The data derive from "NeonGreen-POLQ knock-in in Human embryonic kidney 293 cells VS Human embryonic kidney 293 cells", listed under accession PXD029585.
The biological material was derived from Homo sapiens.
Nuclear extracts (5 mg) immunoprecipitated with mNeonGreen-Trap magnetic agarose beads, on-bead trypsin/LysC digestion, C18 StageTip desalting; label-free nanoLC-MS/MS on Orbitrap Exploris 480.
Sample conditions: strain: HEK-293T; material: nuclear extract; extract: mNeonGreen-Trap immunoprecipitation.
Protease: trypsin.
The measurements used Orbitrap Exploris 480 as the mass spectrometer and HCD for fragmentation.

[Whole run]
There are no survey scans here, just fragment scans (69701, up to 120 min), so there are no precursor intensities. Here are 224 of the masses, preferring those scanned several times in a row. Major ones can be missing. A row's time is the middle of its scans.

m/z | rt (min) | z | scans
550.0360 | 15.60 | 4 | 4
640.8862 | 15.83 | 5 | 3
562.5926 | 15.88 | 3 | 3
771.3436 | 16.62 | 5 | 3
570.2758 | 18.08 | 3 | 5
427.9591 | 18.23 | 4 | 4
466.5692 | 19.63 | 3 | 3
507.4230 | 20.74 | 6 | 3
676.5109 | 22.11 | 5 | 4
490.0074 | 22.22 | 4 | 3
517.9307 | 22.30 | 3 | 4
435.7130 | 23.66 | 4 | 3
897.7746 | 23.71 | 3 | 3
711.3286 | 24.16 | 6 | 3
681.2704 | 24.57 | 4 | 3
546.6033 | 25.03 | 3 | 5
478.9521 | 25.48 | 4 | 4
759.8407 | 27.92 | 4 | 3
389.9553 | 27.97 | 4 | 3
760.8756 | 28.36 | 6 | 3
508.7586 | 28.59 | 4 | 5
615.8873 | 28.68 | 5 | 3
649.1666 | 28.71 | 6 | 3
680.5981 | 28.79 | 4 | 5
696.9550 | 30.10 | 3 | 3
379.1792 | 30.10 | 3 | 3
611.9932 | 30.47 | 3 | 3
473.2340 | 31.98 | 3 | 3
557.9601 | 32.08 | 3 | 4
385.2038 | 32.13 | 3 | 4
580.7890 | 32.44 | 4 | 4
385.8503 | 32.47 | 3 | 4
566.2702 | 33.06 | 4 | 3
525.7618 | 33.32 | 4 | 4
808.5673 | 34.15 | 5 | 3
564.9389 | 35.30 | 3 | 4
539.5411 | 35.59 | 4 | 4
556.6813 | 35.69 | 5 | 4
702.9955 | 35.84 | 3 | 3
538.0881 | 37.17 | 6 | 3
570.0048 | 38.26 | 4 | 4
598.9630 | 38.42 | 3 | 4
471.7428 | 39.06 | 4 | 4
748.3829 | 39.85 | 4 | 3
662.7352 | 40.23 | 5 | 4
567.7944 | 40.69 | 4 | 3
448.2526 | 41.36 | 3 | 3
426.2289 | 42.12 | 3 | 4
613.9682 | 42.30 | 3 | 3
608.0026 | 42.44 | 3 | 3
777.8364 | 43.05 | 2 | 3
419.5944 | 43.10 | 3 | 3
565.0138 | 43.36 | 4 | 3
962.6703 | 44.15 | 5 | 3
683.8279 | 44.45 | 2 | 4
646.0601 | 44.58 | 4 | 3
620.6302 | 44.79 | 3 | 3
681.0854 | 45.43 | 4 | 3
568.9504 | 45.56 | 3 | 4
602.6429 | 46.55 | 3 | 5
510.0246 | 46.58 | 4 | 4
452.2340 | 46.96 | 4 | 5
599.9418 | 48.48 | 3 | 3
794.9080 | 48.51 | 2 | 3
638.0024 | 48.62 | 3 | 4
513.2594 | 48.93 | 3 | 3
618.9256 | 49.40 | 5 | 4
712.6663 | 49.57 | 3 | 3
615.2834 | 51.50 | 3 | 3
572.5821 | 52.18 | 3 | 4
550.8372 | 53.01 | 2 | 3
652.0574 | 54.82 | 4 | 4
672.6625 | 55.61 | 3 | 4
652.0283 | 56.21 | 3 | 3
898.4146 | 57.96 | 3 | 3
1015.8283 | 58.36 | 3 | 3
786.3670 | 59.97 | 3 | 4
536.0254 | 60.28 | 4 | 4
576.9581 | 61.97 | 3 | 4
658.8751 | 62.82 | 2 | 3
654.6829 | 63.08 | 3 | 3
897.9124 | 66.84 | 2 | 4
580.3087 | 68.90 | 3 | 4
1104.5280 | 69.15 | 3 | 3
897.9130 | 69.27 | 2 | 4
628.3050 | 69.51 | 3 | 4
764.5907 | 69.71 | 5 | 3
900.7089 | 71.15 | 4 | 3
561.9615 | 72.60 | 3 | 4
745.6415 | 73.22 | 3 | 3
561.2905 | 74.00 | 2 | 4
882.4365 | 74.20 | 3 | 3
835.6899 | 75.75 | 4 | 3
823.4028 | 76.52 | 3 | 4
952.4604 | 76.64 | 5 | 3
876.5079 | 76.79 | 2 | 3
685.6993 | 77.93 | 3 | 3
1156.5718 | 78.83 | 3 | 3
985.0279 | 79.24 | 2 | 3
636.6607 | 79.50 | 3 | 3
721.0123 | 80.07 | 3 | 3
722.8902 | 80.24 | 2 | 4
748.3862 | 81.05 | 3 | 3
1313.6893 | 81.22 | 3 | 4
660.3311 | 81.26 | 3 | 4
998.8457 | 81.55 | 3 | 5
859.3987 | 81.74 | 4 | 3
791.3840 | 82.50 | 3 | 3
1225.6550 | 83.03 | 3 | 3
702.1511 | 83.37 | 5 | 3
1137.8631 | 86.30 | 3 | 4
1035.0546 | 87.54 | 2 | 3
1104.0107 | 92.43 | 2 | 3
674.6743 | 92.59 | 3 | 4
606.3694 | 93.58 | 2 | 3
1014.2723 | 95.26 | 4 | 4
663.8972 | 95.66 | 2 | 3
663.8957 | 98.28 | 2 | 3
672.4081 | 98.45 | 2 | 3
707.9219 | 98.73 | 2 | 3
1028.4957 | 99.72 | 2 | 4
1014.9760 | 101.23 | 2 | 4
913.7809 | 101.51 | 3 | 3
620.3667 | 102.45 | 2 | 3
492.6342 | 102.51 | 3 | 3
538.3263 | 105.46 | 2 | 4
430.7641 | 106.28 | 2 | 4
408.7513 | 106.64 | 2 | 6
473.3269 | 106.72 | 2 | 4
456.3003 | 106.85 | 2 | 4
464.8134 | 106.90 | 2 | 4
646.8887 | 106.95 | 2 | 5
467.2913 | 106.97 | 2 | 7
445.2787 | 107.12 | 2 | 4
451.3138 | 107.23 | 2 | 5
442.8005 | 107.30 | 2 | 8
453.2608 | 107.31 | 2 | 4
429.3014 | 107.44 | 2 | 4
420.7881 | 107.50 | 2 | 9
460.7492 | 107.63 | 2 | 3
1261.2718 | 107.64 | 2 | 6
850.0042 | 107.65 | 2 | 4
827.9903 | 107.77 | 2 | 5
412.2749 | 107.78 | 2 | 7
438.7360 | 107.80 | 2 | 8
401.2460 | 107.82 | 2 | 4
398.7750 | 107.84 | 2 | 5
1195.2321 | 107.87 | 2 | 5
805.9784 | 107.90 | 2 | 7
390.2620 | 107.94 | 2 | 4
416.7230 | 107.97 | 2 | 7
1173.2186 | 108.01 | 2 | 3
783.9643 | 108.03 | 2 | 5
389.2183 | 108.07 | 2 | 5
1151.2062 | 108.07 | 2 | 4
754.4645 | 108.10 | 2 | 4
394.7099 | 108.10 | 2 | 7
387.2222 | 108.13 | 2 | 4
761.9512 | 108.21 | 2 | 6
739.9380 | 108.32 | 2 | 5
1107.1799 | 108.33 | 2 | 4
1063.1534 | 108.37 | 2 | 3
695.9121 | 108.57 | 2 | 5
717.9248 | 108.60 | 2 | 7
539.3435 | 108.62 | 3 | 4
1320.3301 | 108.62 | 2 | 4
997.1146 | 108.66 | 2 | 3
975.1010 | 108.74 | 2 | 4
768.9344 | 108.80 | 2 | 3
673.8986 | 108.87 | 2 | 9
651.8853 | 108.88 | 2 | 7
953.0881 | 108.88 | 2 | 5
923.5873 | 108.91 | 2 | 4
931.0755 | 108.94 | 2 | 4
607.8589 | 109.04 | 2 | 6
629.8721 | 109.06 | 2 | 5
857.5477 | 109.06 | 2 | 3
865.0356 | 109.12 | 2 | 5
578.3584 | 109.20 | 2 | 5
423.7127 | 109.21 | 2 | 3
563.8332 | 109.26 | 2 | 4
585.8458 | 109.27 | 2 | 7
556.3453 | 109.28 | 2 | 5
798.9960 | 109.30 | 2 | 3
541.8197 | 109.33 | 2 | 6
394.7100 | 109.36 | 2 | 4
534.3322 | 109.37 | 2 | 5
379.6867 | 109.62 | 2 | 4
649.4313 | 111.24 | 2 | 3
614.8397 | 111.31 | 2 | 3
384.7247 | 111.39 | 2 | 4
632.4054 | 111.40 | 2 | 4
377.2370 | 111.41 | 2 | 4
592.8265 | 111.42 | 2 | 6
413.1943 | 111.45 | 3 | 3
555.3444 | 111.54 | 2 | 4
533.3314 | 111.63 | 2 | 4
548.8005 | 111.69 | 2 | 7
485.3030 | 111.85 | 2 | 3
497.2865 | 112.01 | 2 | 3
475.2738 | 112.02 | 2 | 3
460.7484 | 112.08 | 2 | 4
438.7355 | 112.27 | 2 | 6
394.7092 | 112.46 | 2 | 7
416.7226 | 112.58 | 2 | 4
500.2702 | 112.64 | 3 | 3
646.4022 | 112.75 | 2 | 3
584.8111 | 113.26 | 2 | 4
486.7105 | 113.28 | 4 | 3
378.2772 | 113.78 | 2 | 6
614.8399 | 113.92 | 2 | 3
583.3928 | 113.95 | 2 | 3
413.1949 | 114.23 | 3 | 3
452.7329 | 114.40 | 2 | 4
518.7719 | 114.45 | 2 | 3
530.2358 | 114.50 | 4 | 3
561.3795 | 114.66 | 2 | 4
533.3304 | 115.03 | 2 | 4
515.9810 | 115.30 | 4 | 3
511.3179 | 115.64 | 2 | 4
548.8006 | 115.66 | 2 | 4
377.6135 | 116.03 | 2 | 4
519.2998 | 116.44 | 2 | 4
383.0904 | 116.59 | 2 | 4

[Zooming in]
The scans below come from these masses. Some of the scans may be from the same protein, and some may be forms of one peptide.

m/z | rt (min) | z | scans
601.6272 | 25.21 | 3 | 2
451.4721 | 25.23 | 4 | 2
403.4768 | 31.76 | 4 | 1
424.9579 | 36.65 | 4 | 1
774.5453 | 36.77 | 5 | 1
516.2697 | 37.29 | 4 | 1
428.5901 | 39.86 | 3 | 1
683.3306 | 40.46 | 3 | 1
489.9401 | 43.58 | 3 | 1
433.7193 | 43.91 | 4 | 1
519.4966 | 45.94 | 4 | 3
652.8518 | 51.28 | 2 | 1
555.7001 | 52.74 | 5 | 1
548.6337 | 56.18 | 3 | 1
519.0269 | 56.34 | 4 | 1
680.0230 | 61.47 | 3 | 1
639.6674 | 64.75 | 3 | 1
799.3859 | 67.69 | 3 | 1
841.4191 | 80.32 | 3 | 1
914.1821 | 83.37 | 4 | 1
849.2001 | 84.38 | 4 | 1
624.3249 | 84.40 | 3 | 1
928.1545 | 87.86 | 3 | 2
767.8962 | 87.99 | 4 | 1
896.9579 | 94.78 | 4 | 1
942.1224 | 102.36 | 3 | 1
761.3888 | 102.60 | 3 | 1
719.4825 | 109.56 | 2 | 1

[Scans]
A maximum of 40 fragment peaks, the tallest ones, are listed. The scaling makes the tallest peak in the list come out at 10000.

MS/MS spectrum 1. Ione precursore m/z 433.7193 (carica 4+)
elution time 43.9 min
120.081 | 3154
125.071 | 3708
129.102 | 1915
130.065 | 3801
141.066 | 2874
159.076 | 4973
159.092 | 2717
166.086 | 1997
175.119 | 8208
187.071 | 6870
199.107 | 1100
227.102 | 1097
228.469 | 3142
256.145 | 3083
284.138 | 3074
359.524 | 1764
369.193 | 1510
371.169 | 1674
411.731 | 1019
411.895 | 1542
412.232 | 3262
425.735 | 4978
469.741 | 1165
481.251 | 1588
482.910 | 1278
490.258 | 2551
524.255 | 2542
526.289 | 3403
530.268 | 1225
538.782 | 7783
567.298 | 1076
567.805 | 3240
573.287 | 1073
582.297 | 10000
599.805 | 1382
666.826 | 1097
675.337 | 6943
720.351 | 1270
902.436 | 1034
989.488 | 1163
Peaks accounted for:
mz,ion
159.08,a2
159.09,imm. W
175.12,y1
187.07,b2
199.11,internal PE-CO
227.10,internal PE
256.15,internal PW-CO
284.14,internal PW
359.52,y9+++
369.19,y6++
371.17,internal PWS
425.74,y7++
481.25,y8-H2O++
482.91,y12+++
490.26,y8++
524.26,y4
530.27,y9-NH3++
538.78,y9++
573.29,y10-H2O++
582.30,y10++
666.83,y11-NH3++
675.34,y11++
720.35,y6-NH3
Peptide call: GEVPWSPELGRPHDR
Confidence: 0.99
From: Zinc finger protein 263 (ZNF263, O14978)

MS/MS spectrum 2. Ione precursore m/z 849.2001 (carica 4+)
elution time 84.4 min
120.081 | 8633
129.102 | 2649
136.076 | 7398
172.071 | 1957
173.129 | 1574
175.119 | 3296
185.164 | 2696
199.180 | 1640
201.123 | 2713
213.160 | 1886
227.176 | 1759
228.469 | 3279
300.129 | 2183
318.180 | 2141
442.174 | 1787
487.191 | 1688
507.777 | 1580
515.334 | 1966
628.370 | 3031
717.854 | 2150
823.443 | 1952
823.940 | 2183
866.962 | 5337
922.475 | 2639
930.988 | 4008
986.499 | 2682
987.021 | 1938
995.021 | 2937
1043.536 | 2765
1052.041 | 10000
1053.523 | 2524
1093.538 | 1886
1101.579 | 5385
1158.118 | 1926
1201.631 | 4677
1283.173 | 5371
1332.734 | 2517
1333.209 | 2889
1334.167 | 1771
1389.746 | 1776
Peaks accounted for:
mz,ion
120.08,imm. F
136.08,imm. Y
172.07,b2
173.13,internal SL-CO
175.12,y1
185.16,internal LV-CO
199.18,internal IL-CO
201.12,internal SL
213.16,internal LV
227.18,internal IL
300.13,b3
318.18,internal GFI
487.19,b5-NH3
507.78,y8++
515.33,y4
628.37,y10++
823.44,y13++
823.94,y13++ isotope
866.96,y14++
922.48,y15-NH3++
930.99,y15++
986.50,y16-NH3++
995.02,y16++
1043.54,y17-NH3++
1052.04,y17++
1101.58,y18++
1158.12,y19++
1201.63,y20++
1283.17,y21++
Peptide call: NGQGFILVYSLVNQQSFQDIKPMRDQIVR
Confidence: 0.99
From: Ras-related protein Rap-2c (RAP2C, Q9Y3L5)

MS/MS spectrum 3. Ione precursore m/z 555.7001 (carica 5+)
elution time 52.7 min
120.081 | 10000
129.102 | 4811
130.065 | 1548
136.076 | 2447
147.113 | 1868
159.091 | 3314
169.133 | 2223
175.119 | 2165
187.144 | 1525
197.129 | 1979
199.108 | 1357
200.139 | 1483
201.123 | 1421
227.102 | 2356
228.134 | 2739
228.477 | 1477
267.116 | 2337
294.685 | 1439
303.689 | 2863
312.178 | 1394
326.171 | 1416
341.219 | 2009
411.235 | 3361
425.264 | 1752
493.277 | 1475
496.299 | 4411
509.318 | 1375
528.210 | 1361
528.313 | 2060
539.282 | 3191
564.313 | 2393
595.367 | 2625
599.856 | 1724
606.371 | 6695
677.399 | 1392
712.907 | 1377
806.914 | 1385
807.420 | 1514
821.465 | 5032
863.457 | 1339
Peaks accounted for:
mz,ion
129.10,y1-H2O
147.11,y1
159.09,imm. W
200.14,a2
228.13,b2
303.69,y5++
326.17,internal VPE
341.22,b3
493.28,b9-NH3++
509.32,y4
528.21,internal PEWD
599.86,b11++
606.37,y5
712.91,b13++
863.46,b15++
Peptide call: LNLLAHSRPPVPEWDISQDPPKHK
Confidence: 0.90
From: Nucleolar protein 6 (NOL6, Q9H6R4)

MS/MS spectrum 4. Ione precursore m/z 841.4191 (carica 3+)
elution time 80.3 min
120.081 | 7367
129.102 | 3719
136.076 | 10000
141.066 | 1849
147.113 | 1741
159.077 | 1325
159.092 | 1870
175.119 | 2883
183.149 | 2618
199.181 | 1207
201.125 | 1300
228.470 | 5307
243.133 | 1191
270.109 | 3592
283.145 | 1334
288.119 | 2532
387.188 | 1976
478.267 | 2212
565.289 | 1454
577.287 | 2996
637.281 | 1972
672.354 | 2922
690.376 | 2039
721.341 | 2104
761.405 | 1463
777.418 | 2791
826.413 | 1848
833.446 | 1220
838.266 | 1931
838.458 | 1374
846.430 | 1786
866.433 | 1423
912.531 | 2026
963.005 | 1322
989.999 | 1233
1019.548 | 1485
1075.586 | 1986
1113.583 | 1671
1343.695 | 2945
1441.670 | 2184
Peaks accounted for:
mz,ion
120.08,imm. F
129.10,y1-H2O
141.07,b2-H2O
147.11,y1
159.08,b2
243.13,internal LE
270.11,b3-H2O
288.12,b3
387.19,b4
478.27,y4
672.35,y12-H3PO4++
721.34,y12++
777.42,y14-H3PO4++
826.41,y14++
963.01,y17-H3PO4++
1019.55,y18-H3PO4++
1343.70,y12-H3PO4
1441.67,y12
Peptide call: GTEVLLEEPLPLETARES(+79.97)PSFK
Confidence: 0.65
Competing matches: GTEVLLEEPLPLET(+79.97)ARESPSFK 0.20
From: Zinc finger protein 263 (ZNF263, O14978)

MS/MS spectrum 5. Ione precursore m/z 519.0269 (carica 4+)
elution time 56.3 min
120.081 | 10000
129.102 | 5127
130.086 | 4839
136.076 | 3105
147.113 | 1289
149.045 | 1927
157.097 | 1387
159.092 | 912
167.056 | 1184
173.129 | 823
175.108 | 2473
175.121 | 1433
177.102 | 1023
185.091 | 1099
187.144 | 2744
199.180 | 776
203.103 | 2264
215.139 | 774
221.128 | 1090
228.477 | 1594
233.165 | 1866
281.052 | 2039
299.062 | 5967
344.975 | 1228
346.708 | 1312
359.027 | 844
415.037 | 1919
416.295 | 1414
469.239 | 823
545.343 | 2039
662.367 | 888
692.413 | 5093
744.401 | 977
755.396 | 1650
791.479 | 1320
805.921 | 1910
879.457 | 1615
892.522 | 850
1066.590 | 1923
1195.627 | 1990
Peaks accounted for:
mz,ion
120.08,imm. F
175.11,a2
175.12,y1
185.09,b2-H2O
187.14,internal TI-CO
203.10,b2
215.14,internal TI
346.71,y5++
416.30,y3
545.34,y4
662.37,y11++
692.41,y5
755.40,y13++
791.48,y6
805.92,y14++
879.46,y15++
892.52,y7
1066.59,y9
1195.63,y10
Peptide call: TTIFTDAKESSTVFELKR
Confidence: 0.99
From: Elongin-B (ELOB, Q15370)

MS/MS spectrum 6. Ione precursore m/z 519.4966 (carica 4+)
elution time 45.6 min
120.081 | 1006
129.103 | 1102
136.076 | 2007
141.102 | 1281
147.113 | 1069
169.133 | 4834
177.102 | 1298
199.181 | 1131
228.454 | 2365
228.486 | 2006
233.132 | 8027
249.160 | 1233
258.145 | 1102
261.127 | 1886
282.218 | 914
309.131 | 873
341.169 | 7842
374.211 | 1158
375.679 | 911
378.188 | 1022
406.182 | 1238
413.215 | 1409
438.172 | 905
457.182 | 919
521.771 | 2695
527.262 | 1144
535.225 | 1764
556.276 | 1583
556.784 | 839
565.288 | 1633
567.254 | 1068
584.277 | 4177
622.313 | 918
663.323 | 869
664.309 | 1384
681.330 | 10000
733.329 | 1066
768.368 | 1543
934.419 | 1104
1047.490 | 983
Peaks accounted for: no ion series assigned
Peptide call: none found

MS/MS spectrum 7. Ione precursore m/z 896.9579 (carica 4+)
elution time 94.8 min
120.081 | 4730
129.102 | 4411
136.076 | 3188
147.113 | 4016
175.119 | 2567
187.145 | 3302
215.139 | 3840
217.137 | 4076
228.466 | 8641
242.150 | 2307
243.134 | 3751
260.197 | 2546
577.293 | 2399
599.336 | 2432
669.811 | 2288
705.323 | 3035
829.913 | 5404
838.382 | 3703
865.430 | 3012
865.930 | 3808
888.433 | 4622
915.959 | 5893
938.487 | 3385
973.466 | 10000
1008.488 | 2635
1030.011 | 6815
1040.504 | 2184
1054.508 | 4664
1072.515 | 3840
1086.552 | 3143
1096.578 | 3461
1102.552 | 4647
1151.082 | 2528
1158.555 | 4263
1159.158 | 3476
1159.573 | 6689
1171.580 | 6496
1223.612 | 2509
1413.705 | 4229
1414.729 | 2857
Peaks accounted for:
mz,ion
120.08,imm. F
129.10,y1-H2O
136.08,imm. Y
147.11,y1
215.14,internal EI-CO
243.13,internal EI
260.20,y2
577.29,y15+++
599.34,b5
829.91,y14++
865.43,y15++
865.93,y15++ isotope
888.43,b8
915.96,y16++
973.47,y17++
1030.01,y18++
1054.51,b10-H2O
1072.52,b10
1086.55,y19++
1096.58,y9
1151.08,y20++
1171.58,b11
1413.71,b13
Peptide call: KEIEVDSSPSVLEILDTAGTEQFASMRDLYIK
Confidence: 0.90
From: Ras-related protein Rap-2c (RAP2C, Q9Y3L5) (or a close relative)

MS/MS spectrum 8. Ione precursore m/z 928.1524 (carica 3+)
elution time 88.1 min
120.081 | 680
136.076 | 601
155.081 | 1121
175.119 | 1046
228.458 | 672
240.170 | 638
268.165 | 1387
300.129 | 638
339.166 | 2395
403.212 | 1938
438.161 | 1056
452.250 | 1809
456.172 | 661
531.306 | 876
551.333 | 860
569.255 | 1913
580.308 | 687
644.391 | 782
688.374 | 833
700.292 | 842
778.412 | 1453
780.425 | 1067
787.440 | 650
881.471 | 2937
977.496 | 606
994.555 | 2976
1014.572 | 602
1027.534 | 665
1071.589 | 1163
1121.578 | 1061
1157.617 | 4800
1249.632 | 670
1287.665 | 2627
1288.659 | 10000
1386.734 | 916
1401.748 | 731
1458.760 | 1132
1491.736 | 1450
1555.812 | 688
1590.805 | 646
Relative to scan 2, the neutral mass is about 611.34 Da lighter. Recurring here: scan 2's b3 and y1. Moved by the same mass, divided by the ion's charge: that scan's y21++ to 977.50 (y16++ here).
Peaks accounted for:
mz,ion
120.08,imm. F
136.08,imm. Y
175.12,y1
300.13,b3
403.21,y3
531.31,y4
644.39,y5
977.50,y16++
1121.58,y9
1249.63,y10
1491.74,y12
1590.81,y13
Peptide call: NGQGFILVYSLVNQQSFQDIKPMR
Confidence: 0.90
From: Ras-related protein Rap-2c (RAP2C, Q9Y3L5) (or a close relative)
Further peaks fit a co-eluting peptide: EGDPGIMYLTTVELYR/2 at m/z 928.96, with b5 456.17, b6 569.26, y4 580.31, b7 700.29, y6 780.43, y7 881.47, y8 994.56, y9 1157.62, y10 1288.66, y11 1401.75, y12 1458.76, y13 1555.81

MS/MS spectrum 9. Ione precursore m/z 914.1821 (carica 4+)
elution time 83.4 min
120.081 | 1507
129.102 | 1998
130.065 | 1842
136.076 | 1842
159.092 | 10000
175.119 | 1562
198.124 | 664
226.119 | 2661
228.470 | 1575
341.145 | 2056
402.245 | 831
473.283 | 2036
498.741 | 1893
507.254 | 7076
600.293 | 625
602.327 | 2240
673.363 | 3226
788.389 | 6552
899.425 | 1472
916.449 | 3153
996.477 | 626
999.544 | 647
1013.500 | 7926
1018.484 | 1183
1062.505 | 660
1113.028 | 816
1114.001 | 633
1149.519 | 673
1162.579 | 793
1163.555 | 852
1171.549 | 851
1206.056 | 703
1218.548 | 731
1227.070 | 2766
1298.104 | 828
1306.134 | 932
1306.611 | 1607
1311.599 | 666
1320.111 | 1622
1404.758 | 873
Peaks accounted for:
mz,ion
136.08,imm. Y
159.09,imm. W
175.12,y1
198.12,internal PQ-CO
226.12,internal PQ
341.15,internal PQD
402.25,y3
473.28,y4
498.74,y9-NH3++
507.25,y9++
600.29,y10++
602.33,y5
673.36,y6
788.39,y7
899.43,y8-NH3
916.45,y8
996.48,y9-NH3
1013.50,y9
Peptide call: LDKPCPAYVEPMTVVCHLEGSGQWPQDAEAVQR
Confidence: 0.90
From: Nucleolar protein 6 (NOL6, Q9H6R4)

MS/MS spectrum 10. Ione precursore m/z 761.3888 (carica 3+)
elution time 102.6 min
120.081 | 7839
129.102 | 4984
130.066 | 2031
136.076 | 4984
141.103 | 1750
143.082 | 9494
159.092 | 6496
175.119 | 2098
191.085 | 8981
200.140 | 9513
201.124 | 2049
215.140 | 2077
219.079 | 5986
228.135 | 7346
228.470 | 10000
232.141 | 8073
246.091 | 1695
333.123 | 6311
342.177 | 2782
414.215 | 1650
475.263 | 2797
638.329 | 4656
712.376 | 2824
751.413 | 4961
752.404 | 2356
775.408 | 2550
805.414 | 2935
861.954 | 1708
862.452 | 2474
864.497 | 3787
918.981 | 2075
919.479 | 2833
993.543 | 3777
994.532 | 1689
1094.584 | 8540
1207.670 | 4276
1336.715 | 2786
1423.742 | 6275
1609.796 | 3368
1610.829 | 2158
Peaks accounted for:
mz,ion
136.08,imm. Y
159.09,imm. W
175.12,y1
191.09,a2
200.14,internal NI-CO
215.14,internal IT
219.08,b2
228.14,internal NI
232.14,y2
246.09,internal MN
333.12,b3
342.18,internal NIN
414.22,internal NLW
475.26,y4
638.33,y5
712.38,y12++
751.41,y6
805.41,y13++
861.95,y14++
862.45,y14++ isotope
864.50,y7
918.98,y15++
919.48,y15++ isotope
993.54,y8
1094.58,y9
1207.67,y10
1336.72,y11
1423.74,y12
Peptide call: SMNINLWSEITELLYKDGR
Confidence: 0.99
From: Leucine-rich PPR motif-containing protein, mitochondrial (LRPPRC, P42704)

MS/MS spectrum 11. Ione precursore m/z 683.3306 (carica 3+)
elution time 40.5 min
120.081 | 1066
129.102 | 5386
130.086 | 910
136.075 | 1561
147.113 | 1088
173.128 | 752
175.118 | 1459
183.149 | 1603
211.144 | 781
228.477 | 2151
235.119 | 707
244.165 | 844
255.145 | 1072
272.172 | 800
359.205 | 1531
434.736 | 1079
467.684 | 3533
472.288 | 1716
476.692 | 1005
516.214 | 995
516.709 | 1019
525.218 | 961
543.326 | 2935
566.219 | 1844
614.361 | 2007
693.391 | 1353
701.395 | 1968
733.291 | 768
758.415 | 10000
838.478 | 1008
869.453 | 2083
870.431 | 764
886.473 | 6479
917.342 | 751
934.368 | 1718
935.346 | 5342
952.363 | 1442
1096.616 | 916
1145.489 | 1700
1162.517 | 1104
Peaks accounted for:
mz,ion
175.12,y1
183.15,internal PL-CO
211.14,internal PL
235.12,internal PH
255.15,y2-NH3
272.17,y2
359.21,y3
434.74,y9-H2O++
467.68,b9-H2O++
472.29,y4
476.69,b9++
516.21,b10-H2O++
516.71,b10-NH3++
525.22,b10++
543.33,y5
566.22,internal PHESD
614.36,y6
701.40,y7
733.29,b7-NH3
758.42,y8
869.45,y9-NH3
886.47,y9
934.37,b9-H2O
935.35,b9-NH3
1096.62,y11
1145.49,b11-NH3
1162.52,b11
Peptide call: QGSNPHESDPLQGSAALSPR
Confidence: 0.99
From: Homeobox protein DLX-6 (DLX6, P56179)

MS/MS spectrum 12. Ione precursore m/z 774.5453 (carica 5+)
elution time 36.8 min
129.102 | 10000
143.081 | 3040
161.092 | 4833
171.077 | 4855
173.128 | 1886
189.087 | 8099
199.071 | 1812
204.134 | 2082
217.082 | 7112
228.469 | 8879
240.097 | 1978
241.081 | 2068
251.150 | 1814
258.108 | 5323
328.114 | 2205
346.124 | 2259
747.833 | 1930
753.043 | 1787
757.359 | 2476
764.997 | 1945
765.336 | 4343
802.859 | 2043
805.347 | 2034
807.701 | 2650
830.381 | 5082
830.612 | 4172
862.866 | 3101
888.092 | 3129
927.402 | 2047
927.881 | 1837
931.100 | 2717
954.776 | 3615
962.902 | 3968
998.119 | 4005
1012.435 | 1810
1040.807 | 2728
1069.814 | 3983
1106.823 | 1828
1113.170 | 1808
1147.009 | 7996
Peaks accounted for:
mz,ion
129.10,y1-H2O
161.09,a2
171.08,b2-H2O
189.09,b2
199.07,internal SE-H2O
204.13,y2
217.08,internal SE
258.11,b3-H2O
328.11,internal SEE-H2O
346.12,internal SEE
747.83,y13++
765.00,y21+++
765.34,y21+++ isotope
805.35,y14++
807.70,y22+++
862.87,y15++
888.09,y25+++
931.10,y26+++
954.78,y27+++
962.90,y17++
1012.44,y18++
1040.81,y29+++
1069.81,y30+++
1147.01,y21++
Peptide call: STSEEQSEEAEGAIKPTAVAEDDEKDTSERDNSEGK
Confidence: 0.90
From: Isoform 2 of Zinc finger homeobox protein 4 (ZFHX4, Q86UP3-2)

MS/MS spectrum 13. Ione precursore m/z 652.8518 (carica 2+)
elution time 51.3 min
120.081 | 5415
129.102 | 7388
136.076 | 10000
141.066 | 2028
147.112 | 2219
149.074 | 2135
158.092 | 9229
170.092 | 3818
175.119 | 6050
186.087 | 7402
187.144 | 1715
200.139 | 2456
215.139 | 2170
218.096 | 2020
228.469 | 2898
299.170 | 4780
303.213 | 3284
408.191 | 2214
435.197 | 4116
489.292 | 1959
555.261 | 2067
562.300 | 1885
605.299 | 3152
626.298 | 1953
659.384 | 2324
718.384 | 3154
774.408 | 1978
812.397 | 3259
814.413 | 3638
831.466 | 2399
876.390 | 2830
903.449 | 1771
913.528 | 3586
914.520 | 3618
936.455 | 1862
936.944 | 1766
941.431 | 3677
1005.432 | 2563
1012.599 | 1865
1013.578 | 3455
Peaks accounted for:
mz,ion
158.09,y1-NH3
175.12,y1
200.14,a2
605.30,y7
718.38,y8
831.47,y9
1013.58,y11-CH4SO
Peptide call: QVVM(+15.99)LLTAGSGGR
Confidence: 0.90
From: ATP-dependent RNA helicase DHX33 (DHX33, Q9H6R0)

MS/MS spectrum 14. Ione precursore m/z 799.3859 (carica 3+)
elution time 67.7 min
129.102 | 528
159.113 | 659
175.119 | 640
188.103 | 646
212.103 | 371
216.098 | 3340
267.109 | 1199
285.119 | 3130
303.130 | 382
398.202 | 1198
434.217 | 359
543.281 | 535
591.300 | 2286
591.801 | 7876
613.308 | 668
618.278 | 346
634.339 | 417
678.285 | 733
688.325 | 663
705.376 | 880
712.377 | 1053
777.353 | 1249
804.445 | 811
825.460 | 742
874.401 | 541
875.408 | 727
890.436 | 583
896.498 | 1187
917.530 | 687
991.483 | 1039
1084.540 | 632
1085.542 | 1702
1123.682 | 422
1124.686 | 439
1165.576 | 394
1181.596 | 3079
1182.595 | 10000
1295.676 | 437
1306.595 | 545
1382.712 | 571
Peaks accounted for:
mz,ion
175.12,y1
434.22,y3
618.28,b11++
678.29,y5
777.35,y6
890.44,y7
991.48,y8
1306.60,b12
Peptide call: VQELHPESGEEAVTLVEDMQR
Confidence: 0.90
From: Zinc finger protein 263 (ZNF263, O14978)
Further peaks fit a co-eluting peptide: NTSLPPLWSPEAER/2 at m/z 798.90, with b2 216.10, b3 303.13, y6 688.33, y7 874.40, y9 1084.54, y10 1181.60

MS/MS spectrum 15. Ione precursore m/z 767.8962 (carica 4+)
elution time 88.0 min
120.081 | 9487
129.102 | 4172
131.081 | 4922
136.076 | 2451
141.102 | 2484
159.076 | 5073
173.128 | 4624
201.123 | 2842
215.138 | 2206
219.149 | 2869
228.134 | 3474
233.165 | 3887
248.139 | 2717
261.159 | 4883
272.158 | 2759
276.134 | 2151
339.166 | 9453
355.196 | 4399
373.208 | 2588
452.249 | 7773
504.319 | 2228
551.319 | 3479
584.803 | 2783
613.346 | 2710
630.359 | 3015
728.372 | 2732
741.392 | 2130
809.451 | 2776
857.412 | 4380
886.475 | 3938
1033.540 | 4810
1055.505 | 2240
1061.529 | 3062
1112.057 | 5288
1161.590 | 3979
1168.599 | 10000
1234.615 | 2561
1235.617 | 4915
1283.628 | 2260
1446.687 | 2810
Peaks accounted for:
mz,ion
120.08,imm. F
129.10,y1-H2O
131.08,a2
136.08,imm. Y
159.08,b2
173.13,internal TV-CO
201.12,internal TV
215.14,internal LT
228.13,internal VQ
233.17,internal FI-CO
248.14,internal QF-CO
261.16,internal FI
272.16,b3
276.13,internal QF
355.20,b4-H2O
373.21,b4
584.80,y9++
613.35,y4
728.37,y5
857.41,y6
1061.53,y17++
1112.06,y18++
1161.59,y19++
1168.60,y9
1283.63,y10
1446.69,y11
Peptide call: SALTVQFVTGTFIEKYDPTIEDFYRK
Confidence: 0.90
From: Ras-related protein Rap-2c (RAP2C, Q9Y3L5) (or a close relative)

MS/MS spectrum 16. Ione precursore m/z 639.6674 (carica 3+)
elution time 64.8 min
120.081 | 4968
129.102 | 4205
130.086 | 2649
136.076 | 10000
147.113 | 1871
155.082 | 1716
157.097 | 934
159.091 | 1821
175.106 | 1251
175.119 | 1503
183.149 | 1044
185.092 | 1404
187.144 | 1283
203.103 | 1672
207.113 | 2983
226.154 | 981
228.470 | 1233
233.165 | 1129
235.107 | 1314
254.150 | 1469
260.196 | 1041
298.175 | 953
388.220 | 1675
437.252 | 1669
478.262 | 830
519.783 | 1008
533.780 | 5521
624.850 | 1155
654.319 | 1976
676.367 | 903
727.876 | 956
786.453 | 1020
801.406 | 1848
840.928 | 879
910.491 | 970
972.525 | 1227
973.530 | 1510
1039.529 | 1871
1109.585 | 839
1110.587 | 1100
Compared with scan 5, the neutral mass is about 156.10 Da lighter. Shared peaks include scan 5's b2. Moved by the same mass, divided by the ion's charge: scan 5's y3 to 260.20 (y2 here), y9 to 910.49 (y8 here), y10 to 1039.53 (y9 here), y14++ to 727.88 (y13++ here), y15++ to 801.41 (y14++ here).
Peaks accounted for:
mz,ion
120.08,imm. F
129.10,y1-H2O
130.09,y1-NH3
147.11,y1
175.11,a2
185.09,b2-H2O
203.10,b2
260.20,y2
298.18,b3-H2O
727.88,y13++
801.41,y14++
910.49,y8
1039.53,y9
Peptide call: TTIFTDAKESSTVFELK
Confidence: 0.90
From: Elongin-B (ELOB, Q15370)

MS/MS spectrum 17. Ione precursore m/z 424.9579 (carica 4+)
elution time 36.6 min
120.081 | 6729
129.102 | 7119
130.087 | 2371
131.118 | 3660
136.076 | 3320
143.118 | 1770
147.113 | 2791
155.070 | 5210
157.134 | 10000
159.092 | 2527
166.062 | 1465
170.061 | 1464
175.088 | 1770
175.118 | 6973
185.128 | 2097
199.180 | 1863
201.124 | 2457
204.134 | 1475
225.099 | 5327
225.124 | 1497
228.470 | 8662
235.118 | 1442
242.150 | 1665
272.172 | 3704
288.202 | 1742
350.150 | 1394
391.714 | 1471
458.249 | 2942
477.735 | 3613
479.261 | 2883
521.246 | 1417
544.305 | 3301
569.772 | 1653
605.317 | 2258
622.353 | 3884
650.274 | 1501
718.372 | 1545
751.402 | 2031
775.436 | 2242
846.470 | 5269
Peaks accounted for:
mz,ion
120.08,imm. F
159.09,imm. W
175.12,y1
272.17,y2
458.25,y3
477.74,y7++
521.25,y8++
569.77,y9++
605.32,y4
Peptide call: NGLHHPSPDHFWPR
Confidence: 0.99
From: Exostosin-1 (EXT1, Q16394)

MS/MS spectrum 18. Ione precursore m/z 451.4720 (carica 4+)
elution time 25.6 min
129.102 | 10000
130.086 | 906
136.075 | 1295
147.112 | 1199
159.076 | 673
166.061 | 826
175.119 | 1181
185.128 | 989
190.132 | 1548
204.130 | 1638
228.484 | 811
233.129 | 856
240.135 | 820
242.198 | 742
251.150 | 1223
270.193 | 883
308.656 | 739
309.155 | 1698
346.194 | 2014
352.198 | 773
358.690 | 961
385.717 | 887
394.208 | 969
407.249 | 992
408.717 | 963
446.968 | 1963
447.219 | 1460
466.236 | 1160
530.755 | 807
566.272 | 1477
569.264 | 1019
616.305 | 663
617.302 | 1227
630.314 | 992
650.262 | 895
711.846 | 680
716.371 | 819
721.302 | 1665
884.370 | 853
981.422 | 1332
Peaks accounted for:
mz,ion
129.10,y1-H2O
130.09,y1-NH3
136.08,imm. Y
147.11,y1
204.13,b3++
242.20,a2
270.19,b2
352.20,internal IHT
407.25,b3
446.97,precursor-H2O++++
447.22,precursor-NH3++++
721.30,y7
884.37,y8
981.42,y9
Peptide call: RIHTGEKPYVCPDCGK
Confidence: 0.90
From: DNA-binding protein REPIN1 (REPIN1, Q9BWE0)

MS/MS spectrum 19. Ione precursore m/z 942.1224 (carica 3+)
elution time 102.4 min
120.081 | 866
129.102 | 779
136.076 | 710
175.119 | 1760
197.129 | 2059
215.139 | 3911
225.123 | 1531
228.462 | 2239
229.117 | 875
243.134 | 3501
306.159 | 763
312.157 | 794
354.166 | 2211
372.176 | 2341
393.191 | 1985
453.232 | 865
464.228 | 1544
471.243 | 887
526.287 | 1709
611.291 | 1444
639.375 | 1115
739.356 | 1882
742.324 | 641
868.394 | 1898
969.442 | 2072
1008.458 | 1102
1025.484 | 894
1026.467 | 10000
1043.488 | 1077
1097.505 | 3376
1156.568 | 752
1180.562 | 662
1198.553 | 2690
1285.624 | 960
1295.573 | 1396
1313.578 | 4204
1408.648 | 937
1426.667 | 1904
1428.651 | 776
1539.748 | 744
Peaks accounted for:
mz,ion
120.08,imm. F
175.12,y1
215.14,a2
225.12,b2-H2O
229.12,internal EV
243.13,b2
306.16,y2
354.17,b3-H2O
372.18,b3
393.19,y3
453.23,b4-H2O
464.23,y4
471.24,b4
526.29,internal PSVLE
611.29,y5
639.38,internal PSVLEI
739.36,y6
742.32,b7-H2O
868.39,y7
969.44,y8
1008.46,y9-H2O
1025.48,b10-H2O
1026.47,y9
1043.49,b10
1097.51,y10
1156.57,b11
1198.55,y11
1285.62,b12
1295.57,y12-H2O
1313.58,y12
1408.65,y13-H2O
1426.67,y13
1539.75,y14
Peptide call: EIEVDSSPSVLEILDTAGTEQFASMR
Confidence: 0.99
From: Ras-related protein Rap-2c (RAP2C, Q9Y3L5) (or a close relative)

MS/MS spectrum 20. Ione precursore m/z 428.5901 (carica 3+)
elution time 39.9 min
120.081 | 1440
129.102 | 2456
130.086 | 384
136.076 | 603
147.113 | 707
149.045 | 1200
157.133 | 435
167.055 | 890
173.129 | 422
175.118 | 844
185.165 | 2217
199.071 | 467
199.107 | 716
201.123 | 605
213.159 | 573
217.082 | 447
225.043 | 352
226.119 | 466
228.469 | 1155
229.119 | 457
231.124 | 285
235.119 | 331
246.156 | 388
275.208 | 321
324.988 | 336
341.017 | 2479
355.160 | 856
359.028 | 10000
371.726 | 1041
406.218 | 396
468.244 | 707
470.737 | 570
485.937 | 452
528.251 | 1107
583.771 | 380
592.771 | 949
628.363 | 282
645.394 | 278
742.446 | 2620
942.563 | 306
Peaks accounted for: no ion series assigned
Peptide call: unassigned

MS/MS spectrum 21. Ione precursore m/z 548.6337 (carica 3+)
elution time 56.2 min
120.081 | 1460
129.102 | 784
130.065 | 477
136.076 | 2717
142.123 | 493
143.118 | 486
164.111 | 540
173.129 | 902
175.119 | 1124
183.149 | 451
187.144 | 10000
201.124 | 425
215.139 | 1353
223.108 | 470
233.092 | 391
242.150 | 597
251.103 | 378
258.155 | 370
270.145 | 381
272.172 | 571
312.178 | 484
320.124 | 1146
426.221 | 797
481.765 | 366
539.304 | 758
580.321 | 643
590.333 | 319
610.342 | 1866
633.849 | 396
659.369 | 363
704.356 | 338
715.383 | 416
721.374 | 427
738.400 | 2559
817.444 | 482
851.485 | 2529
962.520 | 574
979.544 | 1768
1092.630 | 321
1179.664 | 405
Peaks accounted for:
mz,ion
136.08,imm. Y
173.13,internal SL-CO
175.12,y1
187.14,a2
201.12,internal SL
215.14,b2
223.11,internal YS-CO
233.09,internal YS-H2O
242.15,internal LQ
251.10,internal YS
312.18,y2
426.22,y3
481.77,y8-NH3++
539.30,y4
590.33,y10++
610.34,y5
633.85,y11++
715.38,y12++
721.37,y6-NH3
738.40,y6
851.49,y7
962.52,y8-NH3
979.54,y8
1092.63,y9
1179.66,y10
Peptide call: TIYSSLQLQALNHR
Confidence: 0.99
From: Homeobox protein DLX-6 (DLX6, P56179)

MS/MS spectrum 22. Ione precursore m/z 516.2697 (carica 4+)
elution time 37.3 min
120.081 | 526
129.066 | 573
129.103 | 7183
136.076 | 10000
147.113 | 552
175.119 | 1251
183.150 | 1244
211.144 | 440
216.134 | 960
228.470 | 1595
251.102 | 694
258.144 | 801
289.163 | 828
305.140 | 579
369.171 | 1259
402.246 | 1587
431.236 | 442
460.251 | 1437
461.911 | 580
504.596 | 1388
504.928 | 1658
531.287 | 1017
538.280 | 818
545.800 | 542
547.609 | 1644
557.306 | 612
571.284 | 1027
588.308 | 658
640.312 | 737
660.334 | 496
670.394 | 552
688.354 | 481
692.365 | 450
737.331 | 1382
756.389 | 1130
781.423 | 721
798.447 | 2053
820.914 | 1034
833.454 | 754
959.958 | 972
Peaks accounted for:
mz,ion
136.08,imm. Y
175.12,y1
289.16,y2
402.25,y3
531.29,y4
545.80,b9++
557.31,b5
660.33,y5
670.39,b6
833.45,b7
Peptide call: LSRAELYKEPTNEELNR
Confidence: 0.99
From: Nucleolar protein 6 (NOL6, Q9H6R4)

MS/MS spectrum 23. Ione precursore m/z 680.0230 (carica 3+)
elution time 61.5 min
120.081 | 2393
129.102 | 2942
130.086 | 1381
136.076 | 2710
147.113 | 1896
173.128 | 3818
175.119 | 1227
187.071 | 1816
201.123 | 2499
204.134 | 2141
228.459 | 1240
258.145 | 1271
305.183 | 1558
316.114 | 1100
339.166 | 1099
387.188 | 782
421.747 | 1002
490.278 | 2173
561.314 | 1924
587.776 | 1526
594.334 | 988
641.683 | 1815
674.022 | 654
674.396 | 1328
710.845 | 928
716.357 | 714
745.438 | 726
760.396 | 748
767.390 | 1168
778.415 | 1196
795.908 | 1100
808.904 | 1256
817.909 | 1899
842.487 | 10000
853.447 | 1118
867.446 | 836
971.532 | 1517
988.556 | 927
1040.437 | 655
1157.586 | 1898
Peaks accounted for:
mz,ion
120.08,imm. F
129.10,y1-H2O
130.09,y1-NH3
136.08,imm. Y
147.11,y1
201.12,a2
204.13,y2
258.15,internal VTG
305.18,y3
490.28,y9++
587.78,b9++
641.68,y16+++
674.02,precursor-H2O+++
710.85,b11++
767.39,b12++
808.90,b13-H2O++
817.91,b13++
867.45,b14++
Peptide call: DIRPEYREDFVLTVTGK
Confidence: 0.99
From: Nuclear factor 1 A-type (NFIA, Q12857)

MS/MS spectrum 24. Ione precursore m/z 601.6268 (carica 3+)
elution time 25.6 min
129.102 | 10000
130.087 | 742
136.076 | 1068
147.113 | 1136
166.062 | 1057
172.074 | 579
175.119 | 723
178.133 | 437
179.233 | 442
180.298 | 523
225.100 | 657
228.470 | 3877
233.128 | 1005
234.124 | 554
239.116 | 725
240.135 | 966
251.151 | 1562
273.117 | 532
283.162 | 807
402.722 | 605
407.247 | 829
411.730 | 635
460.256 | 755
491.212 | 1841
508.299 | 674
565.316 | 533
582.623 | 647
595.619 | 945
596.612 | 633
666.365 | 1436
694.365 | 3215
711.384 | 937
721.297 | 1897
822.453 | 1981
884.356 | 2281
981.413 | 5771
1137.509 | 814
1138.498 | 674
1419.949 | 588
The same neutral mass as scan 18, in a different charge state and at about the same time. Shared peaks include that scan's b3, y1, y7, y8 and y9.
Peaks accounted for:
mz,ion
129.10,y1-H2O
130.09,y1-NH3
136.08,imm. Y
147.11,y1
251.15,internal IH
283.16,b5++
402.72,b7-H2O++
407.25,b3
411.73,b7++
460.26,b8++
491.21,y9++
508.30,b4
565.32,b5
595.62,precursor-H2O+++
666.37,a6
694.37,b6
721.30,y7
822.45,b7
884.36,y8
981.41,y9
Peptide call: RIHTGEKPYVCPDCGK
Confidence: 0.99
From: DNA-binding protein REPIN1 (REPIN1, Q9BWE0)

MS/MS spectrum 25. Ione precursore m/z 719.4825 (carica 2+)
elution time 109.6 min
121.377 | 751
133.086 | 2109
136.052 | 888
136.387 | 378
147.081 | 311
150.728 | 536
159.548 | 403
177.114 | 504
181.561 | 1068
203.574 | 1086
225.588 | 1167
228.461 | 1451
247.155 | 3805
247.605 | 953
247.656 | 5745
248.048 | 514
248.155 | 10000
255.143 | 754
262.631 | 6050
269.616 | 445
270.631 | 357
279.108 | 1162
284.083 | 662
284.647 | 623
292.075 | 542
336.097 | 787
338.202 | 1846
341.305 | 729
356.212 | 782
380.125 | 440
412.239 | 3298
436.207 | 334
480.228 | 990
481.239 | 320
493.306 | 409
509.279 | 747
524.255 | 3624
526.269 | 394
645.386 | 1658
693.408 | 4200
Peaks accounted for: no ion series assigned
Peptide call: unknown

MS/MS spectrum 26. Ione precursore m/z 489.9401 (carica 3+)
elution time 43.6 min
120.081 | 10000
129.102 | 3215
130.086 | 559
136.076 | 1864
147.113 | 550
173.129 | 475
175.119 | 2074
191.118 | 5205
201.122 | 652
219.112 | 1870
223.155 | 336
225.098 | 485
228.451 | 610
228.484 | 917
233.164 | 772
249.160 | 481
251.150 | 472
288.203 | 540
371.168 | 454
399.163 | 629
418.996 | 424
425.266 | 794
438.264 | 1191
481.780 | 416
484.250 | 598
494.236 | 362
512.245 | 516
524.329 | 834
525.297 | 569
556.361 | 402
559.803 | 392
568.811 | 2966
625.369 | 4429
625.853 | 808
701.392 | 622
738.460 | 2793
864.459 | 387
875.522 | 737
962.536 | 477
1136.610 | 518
Peaks accounted for:
mz,ion
120.08,imm. F
173.13,internal IS-CO
175.12,y1
191.12,a2
201.12,internal IS
219.11,b2
223.16,internal HL-CO
225.10,internal SH
251.15,internal HL
288.20,y2
399.16,internal SSSH
425.27,y3
438.26,y7++
481.78,y8++
524.33,y4
525.30,y9++
559.80,y10-H2O++
568.81,y10++
625.37,y5
738.46,y6
875.52,y7
1136.61,y10
Peptide call: AFISSSHLTVHIR
Confidence: 0.99
From: Zinc finger protein 699 (ZNF699, Q32M78)

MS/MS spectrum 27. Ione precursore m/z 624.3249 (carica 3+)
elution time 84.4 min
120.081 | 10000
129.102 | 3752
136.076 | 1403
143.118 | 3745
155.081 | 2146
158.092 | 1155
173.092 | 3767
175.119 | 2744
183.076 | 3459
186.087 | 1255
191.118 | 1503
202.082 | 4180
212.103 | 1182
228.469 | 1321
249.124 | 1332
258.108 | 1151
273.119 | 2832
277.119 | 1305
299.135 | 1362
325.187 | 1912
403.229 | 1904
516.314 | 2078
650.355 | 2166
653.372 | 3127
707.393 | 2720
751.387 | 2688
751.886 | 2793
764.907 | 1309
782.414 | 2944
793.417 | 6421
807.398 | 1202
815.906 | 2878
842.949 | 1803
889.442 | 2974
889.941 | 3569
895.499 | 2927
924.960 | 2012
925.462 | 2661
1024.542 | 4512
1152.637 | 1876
Peaks accounted for:
mz,ion
158.09,y1-NH3
175.12,y1
707.39,y12++
764.91,y13++
793.42,y14++
842.95,y15++
Peptide call: ADVGDALETALEQLNRR
Confidence: 0.90
From: Chondroitin sulfate glucuronyltransferase (CHPF2, Q9P2E5)
Further peaks fit a co-eluting peptide: EAGLSNAAFESDFKEIEHLVER/4 at m/z 623.56, with b3 258.11, y3 403.23, y4 516.31, y5 653.37, y6 782.41, y7 895.50, y8 1024.54, y9 1152.64

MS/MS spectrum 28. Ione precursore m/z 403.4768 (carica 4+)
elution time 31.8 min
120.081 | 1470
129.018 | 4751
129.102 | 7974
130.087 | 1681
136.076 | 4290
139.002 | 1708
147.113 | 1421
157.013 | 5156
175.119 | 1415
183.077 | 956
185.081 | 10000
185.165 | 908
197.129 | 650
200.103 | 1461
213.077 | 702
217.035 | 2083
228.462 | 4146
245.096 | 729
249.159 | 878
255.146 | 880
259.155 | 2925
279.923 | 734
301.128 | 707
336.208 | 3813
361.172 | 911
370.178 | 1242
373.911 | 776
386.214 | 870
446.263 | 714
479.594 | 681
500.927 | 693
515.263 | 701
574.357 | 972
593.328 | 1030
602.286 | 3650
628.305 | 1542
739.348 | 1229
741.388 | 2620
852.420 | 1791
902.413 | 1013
Peaks accounted for:
mz,ion
129.10,y1-H2O
130.09,y1-NH3
147.11,y1
183.08,b2-NH3
200.10,b2
336.21,y6++
446.26,y4
574.36,y5
Peptide call: AQINIREDPKEGIK
Confidence: 0.90
From: Chromosome-associated kinesin KIF4A (KIF4A, O95239) (or a close relative)

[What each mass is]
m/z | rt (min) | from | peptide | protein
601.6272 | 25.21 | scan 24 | RIHTGEKPYVCPDCGK | REPIN1
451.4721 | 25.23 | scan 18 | RIHTGEKPYVCPDCGK | REPIN1
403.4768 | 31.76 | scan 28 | AQINIREDPKEGIK | KIF4A (or a close relative)
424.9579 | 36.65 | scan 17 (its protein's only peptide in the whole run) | NGLHHPSPDHFWPR | EXT1 (rests on one peptide)
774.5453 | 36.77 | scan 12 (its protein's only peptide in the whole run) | STSEEQSEEAEGAIKPTAVAEDDEKDTSERDNSEGK | ZFHX4 (rests on one peptide)
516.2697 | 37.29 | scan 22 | LSRAELYKEPTNEELNR | NOL6
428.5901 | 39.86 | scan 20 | unlabelled | -
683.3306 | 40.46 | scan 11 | QGSNPHESDPLQGSAALSPR | DLX6
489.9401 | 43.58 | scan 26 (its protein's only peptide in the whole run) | AFISSSHLTVHIR | ZNF699 (rests on one peptide)
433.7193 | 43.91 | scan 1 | GEVPWSPELGRPHDR | ZNF263
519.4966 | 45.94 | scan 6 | unlabelled | -
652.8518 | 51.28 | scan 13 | QVVM(+15.99)LLTAGSGGR | DHX33
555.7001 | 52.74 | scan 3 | LNLLAHSRPPVPEWDISQDPPKHK | NOL6
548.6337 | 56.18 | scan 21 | TIYSSLQLQALNHR | DLX6
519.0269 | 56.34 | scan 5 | TTIFTDAKESSTVFELKR | ELOB
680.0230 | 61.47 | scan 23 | DIRPEYREDFVLTVTGK | NFIA
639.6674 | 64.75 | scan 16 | TTIFTDAKESSTVFELK | ELOB
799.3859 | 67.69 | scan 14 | VQELHPESGEEAVTLVEDMQR | ZNF263
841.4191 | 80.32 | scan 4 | GTEVLLEEPLPLETARES(+79.97)PSFK (site uncertain) | ZNF263
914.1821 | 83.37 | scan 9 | LDKPCPAYVEPMTVVCHLEGSGQWPQDAEAVQR | NOL6
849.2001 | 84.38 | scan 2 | NGQGFILVYSLVNQQSFQDIKPMRDQIVR | RAP2C
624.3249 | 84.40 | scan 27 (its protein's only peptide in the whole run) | ADVGDALETALEQLNRR | CHPF2 (rests on one peptide)
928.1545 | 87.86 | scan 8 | NGQGFILVYSLVNQQSFQDIKPMR | RAP2C (or a close relative)
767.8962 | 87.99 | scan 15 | SALTVQFVTGTFIEKYDPTIEDFYRK | RAP2C (or a close relative)
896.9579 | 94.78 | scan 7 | KEIEVDSSPSVLEILDTAGTEQFASMRDLYIK | RAP2C (or a close relative)
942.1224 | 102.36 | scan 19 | EIEVDSSPSVLEILDTAGTEQFASMR | RAP2C (or a close relative)
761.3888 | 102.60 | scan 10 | SMNINLWSEITELLYKDGR | LRPPRC
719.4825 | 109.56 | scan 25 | unlabelled | -

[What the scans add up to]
- Scans 1, 4 and 14: 3 peptides of Zinc finger protein 263 (ZNF263, O14978). These scans cover residues 101-121, 136-157 and 326-340 of its 683 residues.
- Scans 2, 7, 8, 15 and 19: 5 peptides of Ras-related protein Rap-2c (RAP2C, Q9Y3L5). These scans cover residues 17-102 of its 183 residues. 4 of the peptides could also come from a close relative.
- Scans 3, 9 and 22: 3 peptides of Nucleolar protein 6 (NOL6, Q9H6R4). These scans cover residues 55-71, 522-545 and 724-756 of its 1146 residues.
- Scans 5 and 16: 2 peptides of Elongin-B (ELOB, Q15370). These scans cover residues 12-29 of its 118 residues.
- Scans 11 and 21: 2 peptides of Homeobox protein DLX-6 (DLX6, P56179). These scans cover residues 54-67 and 110-129 of its 175 residues.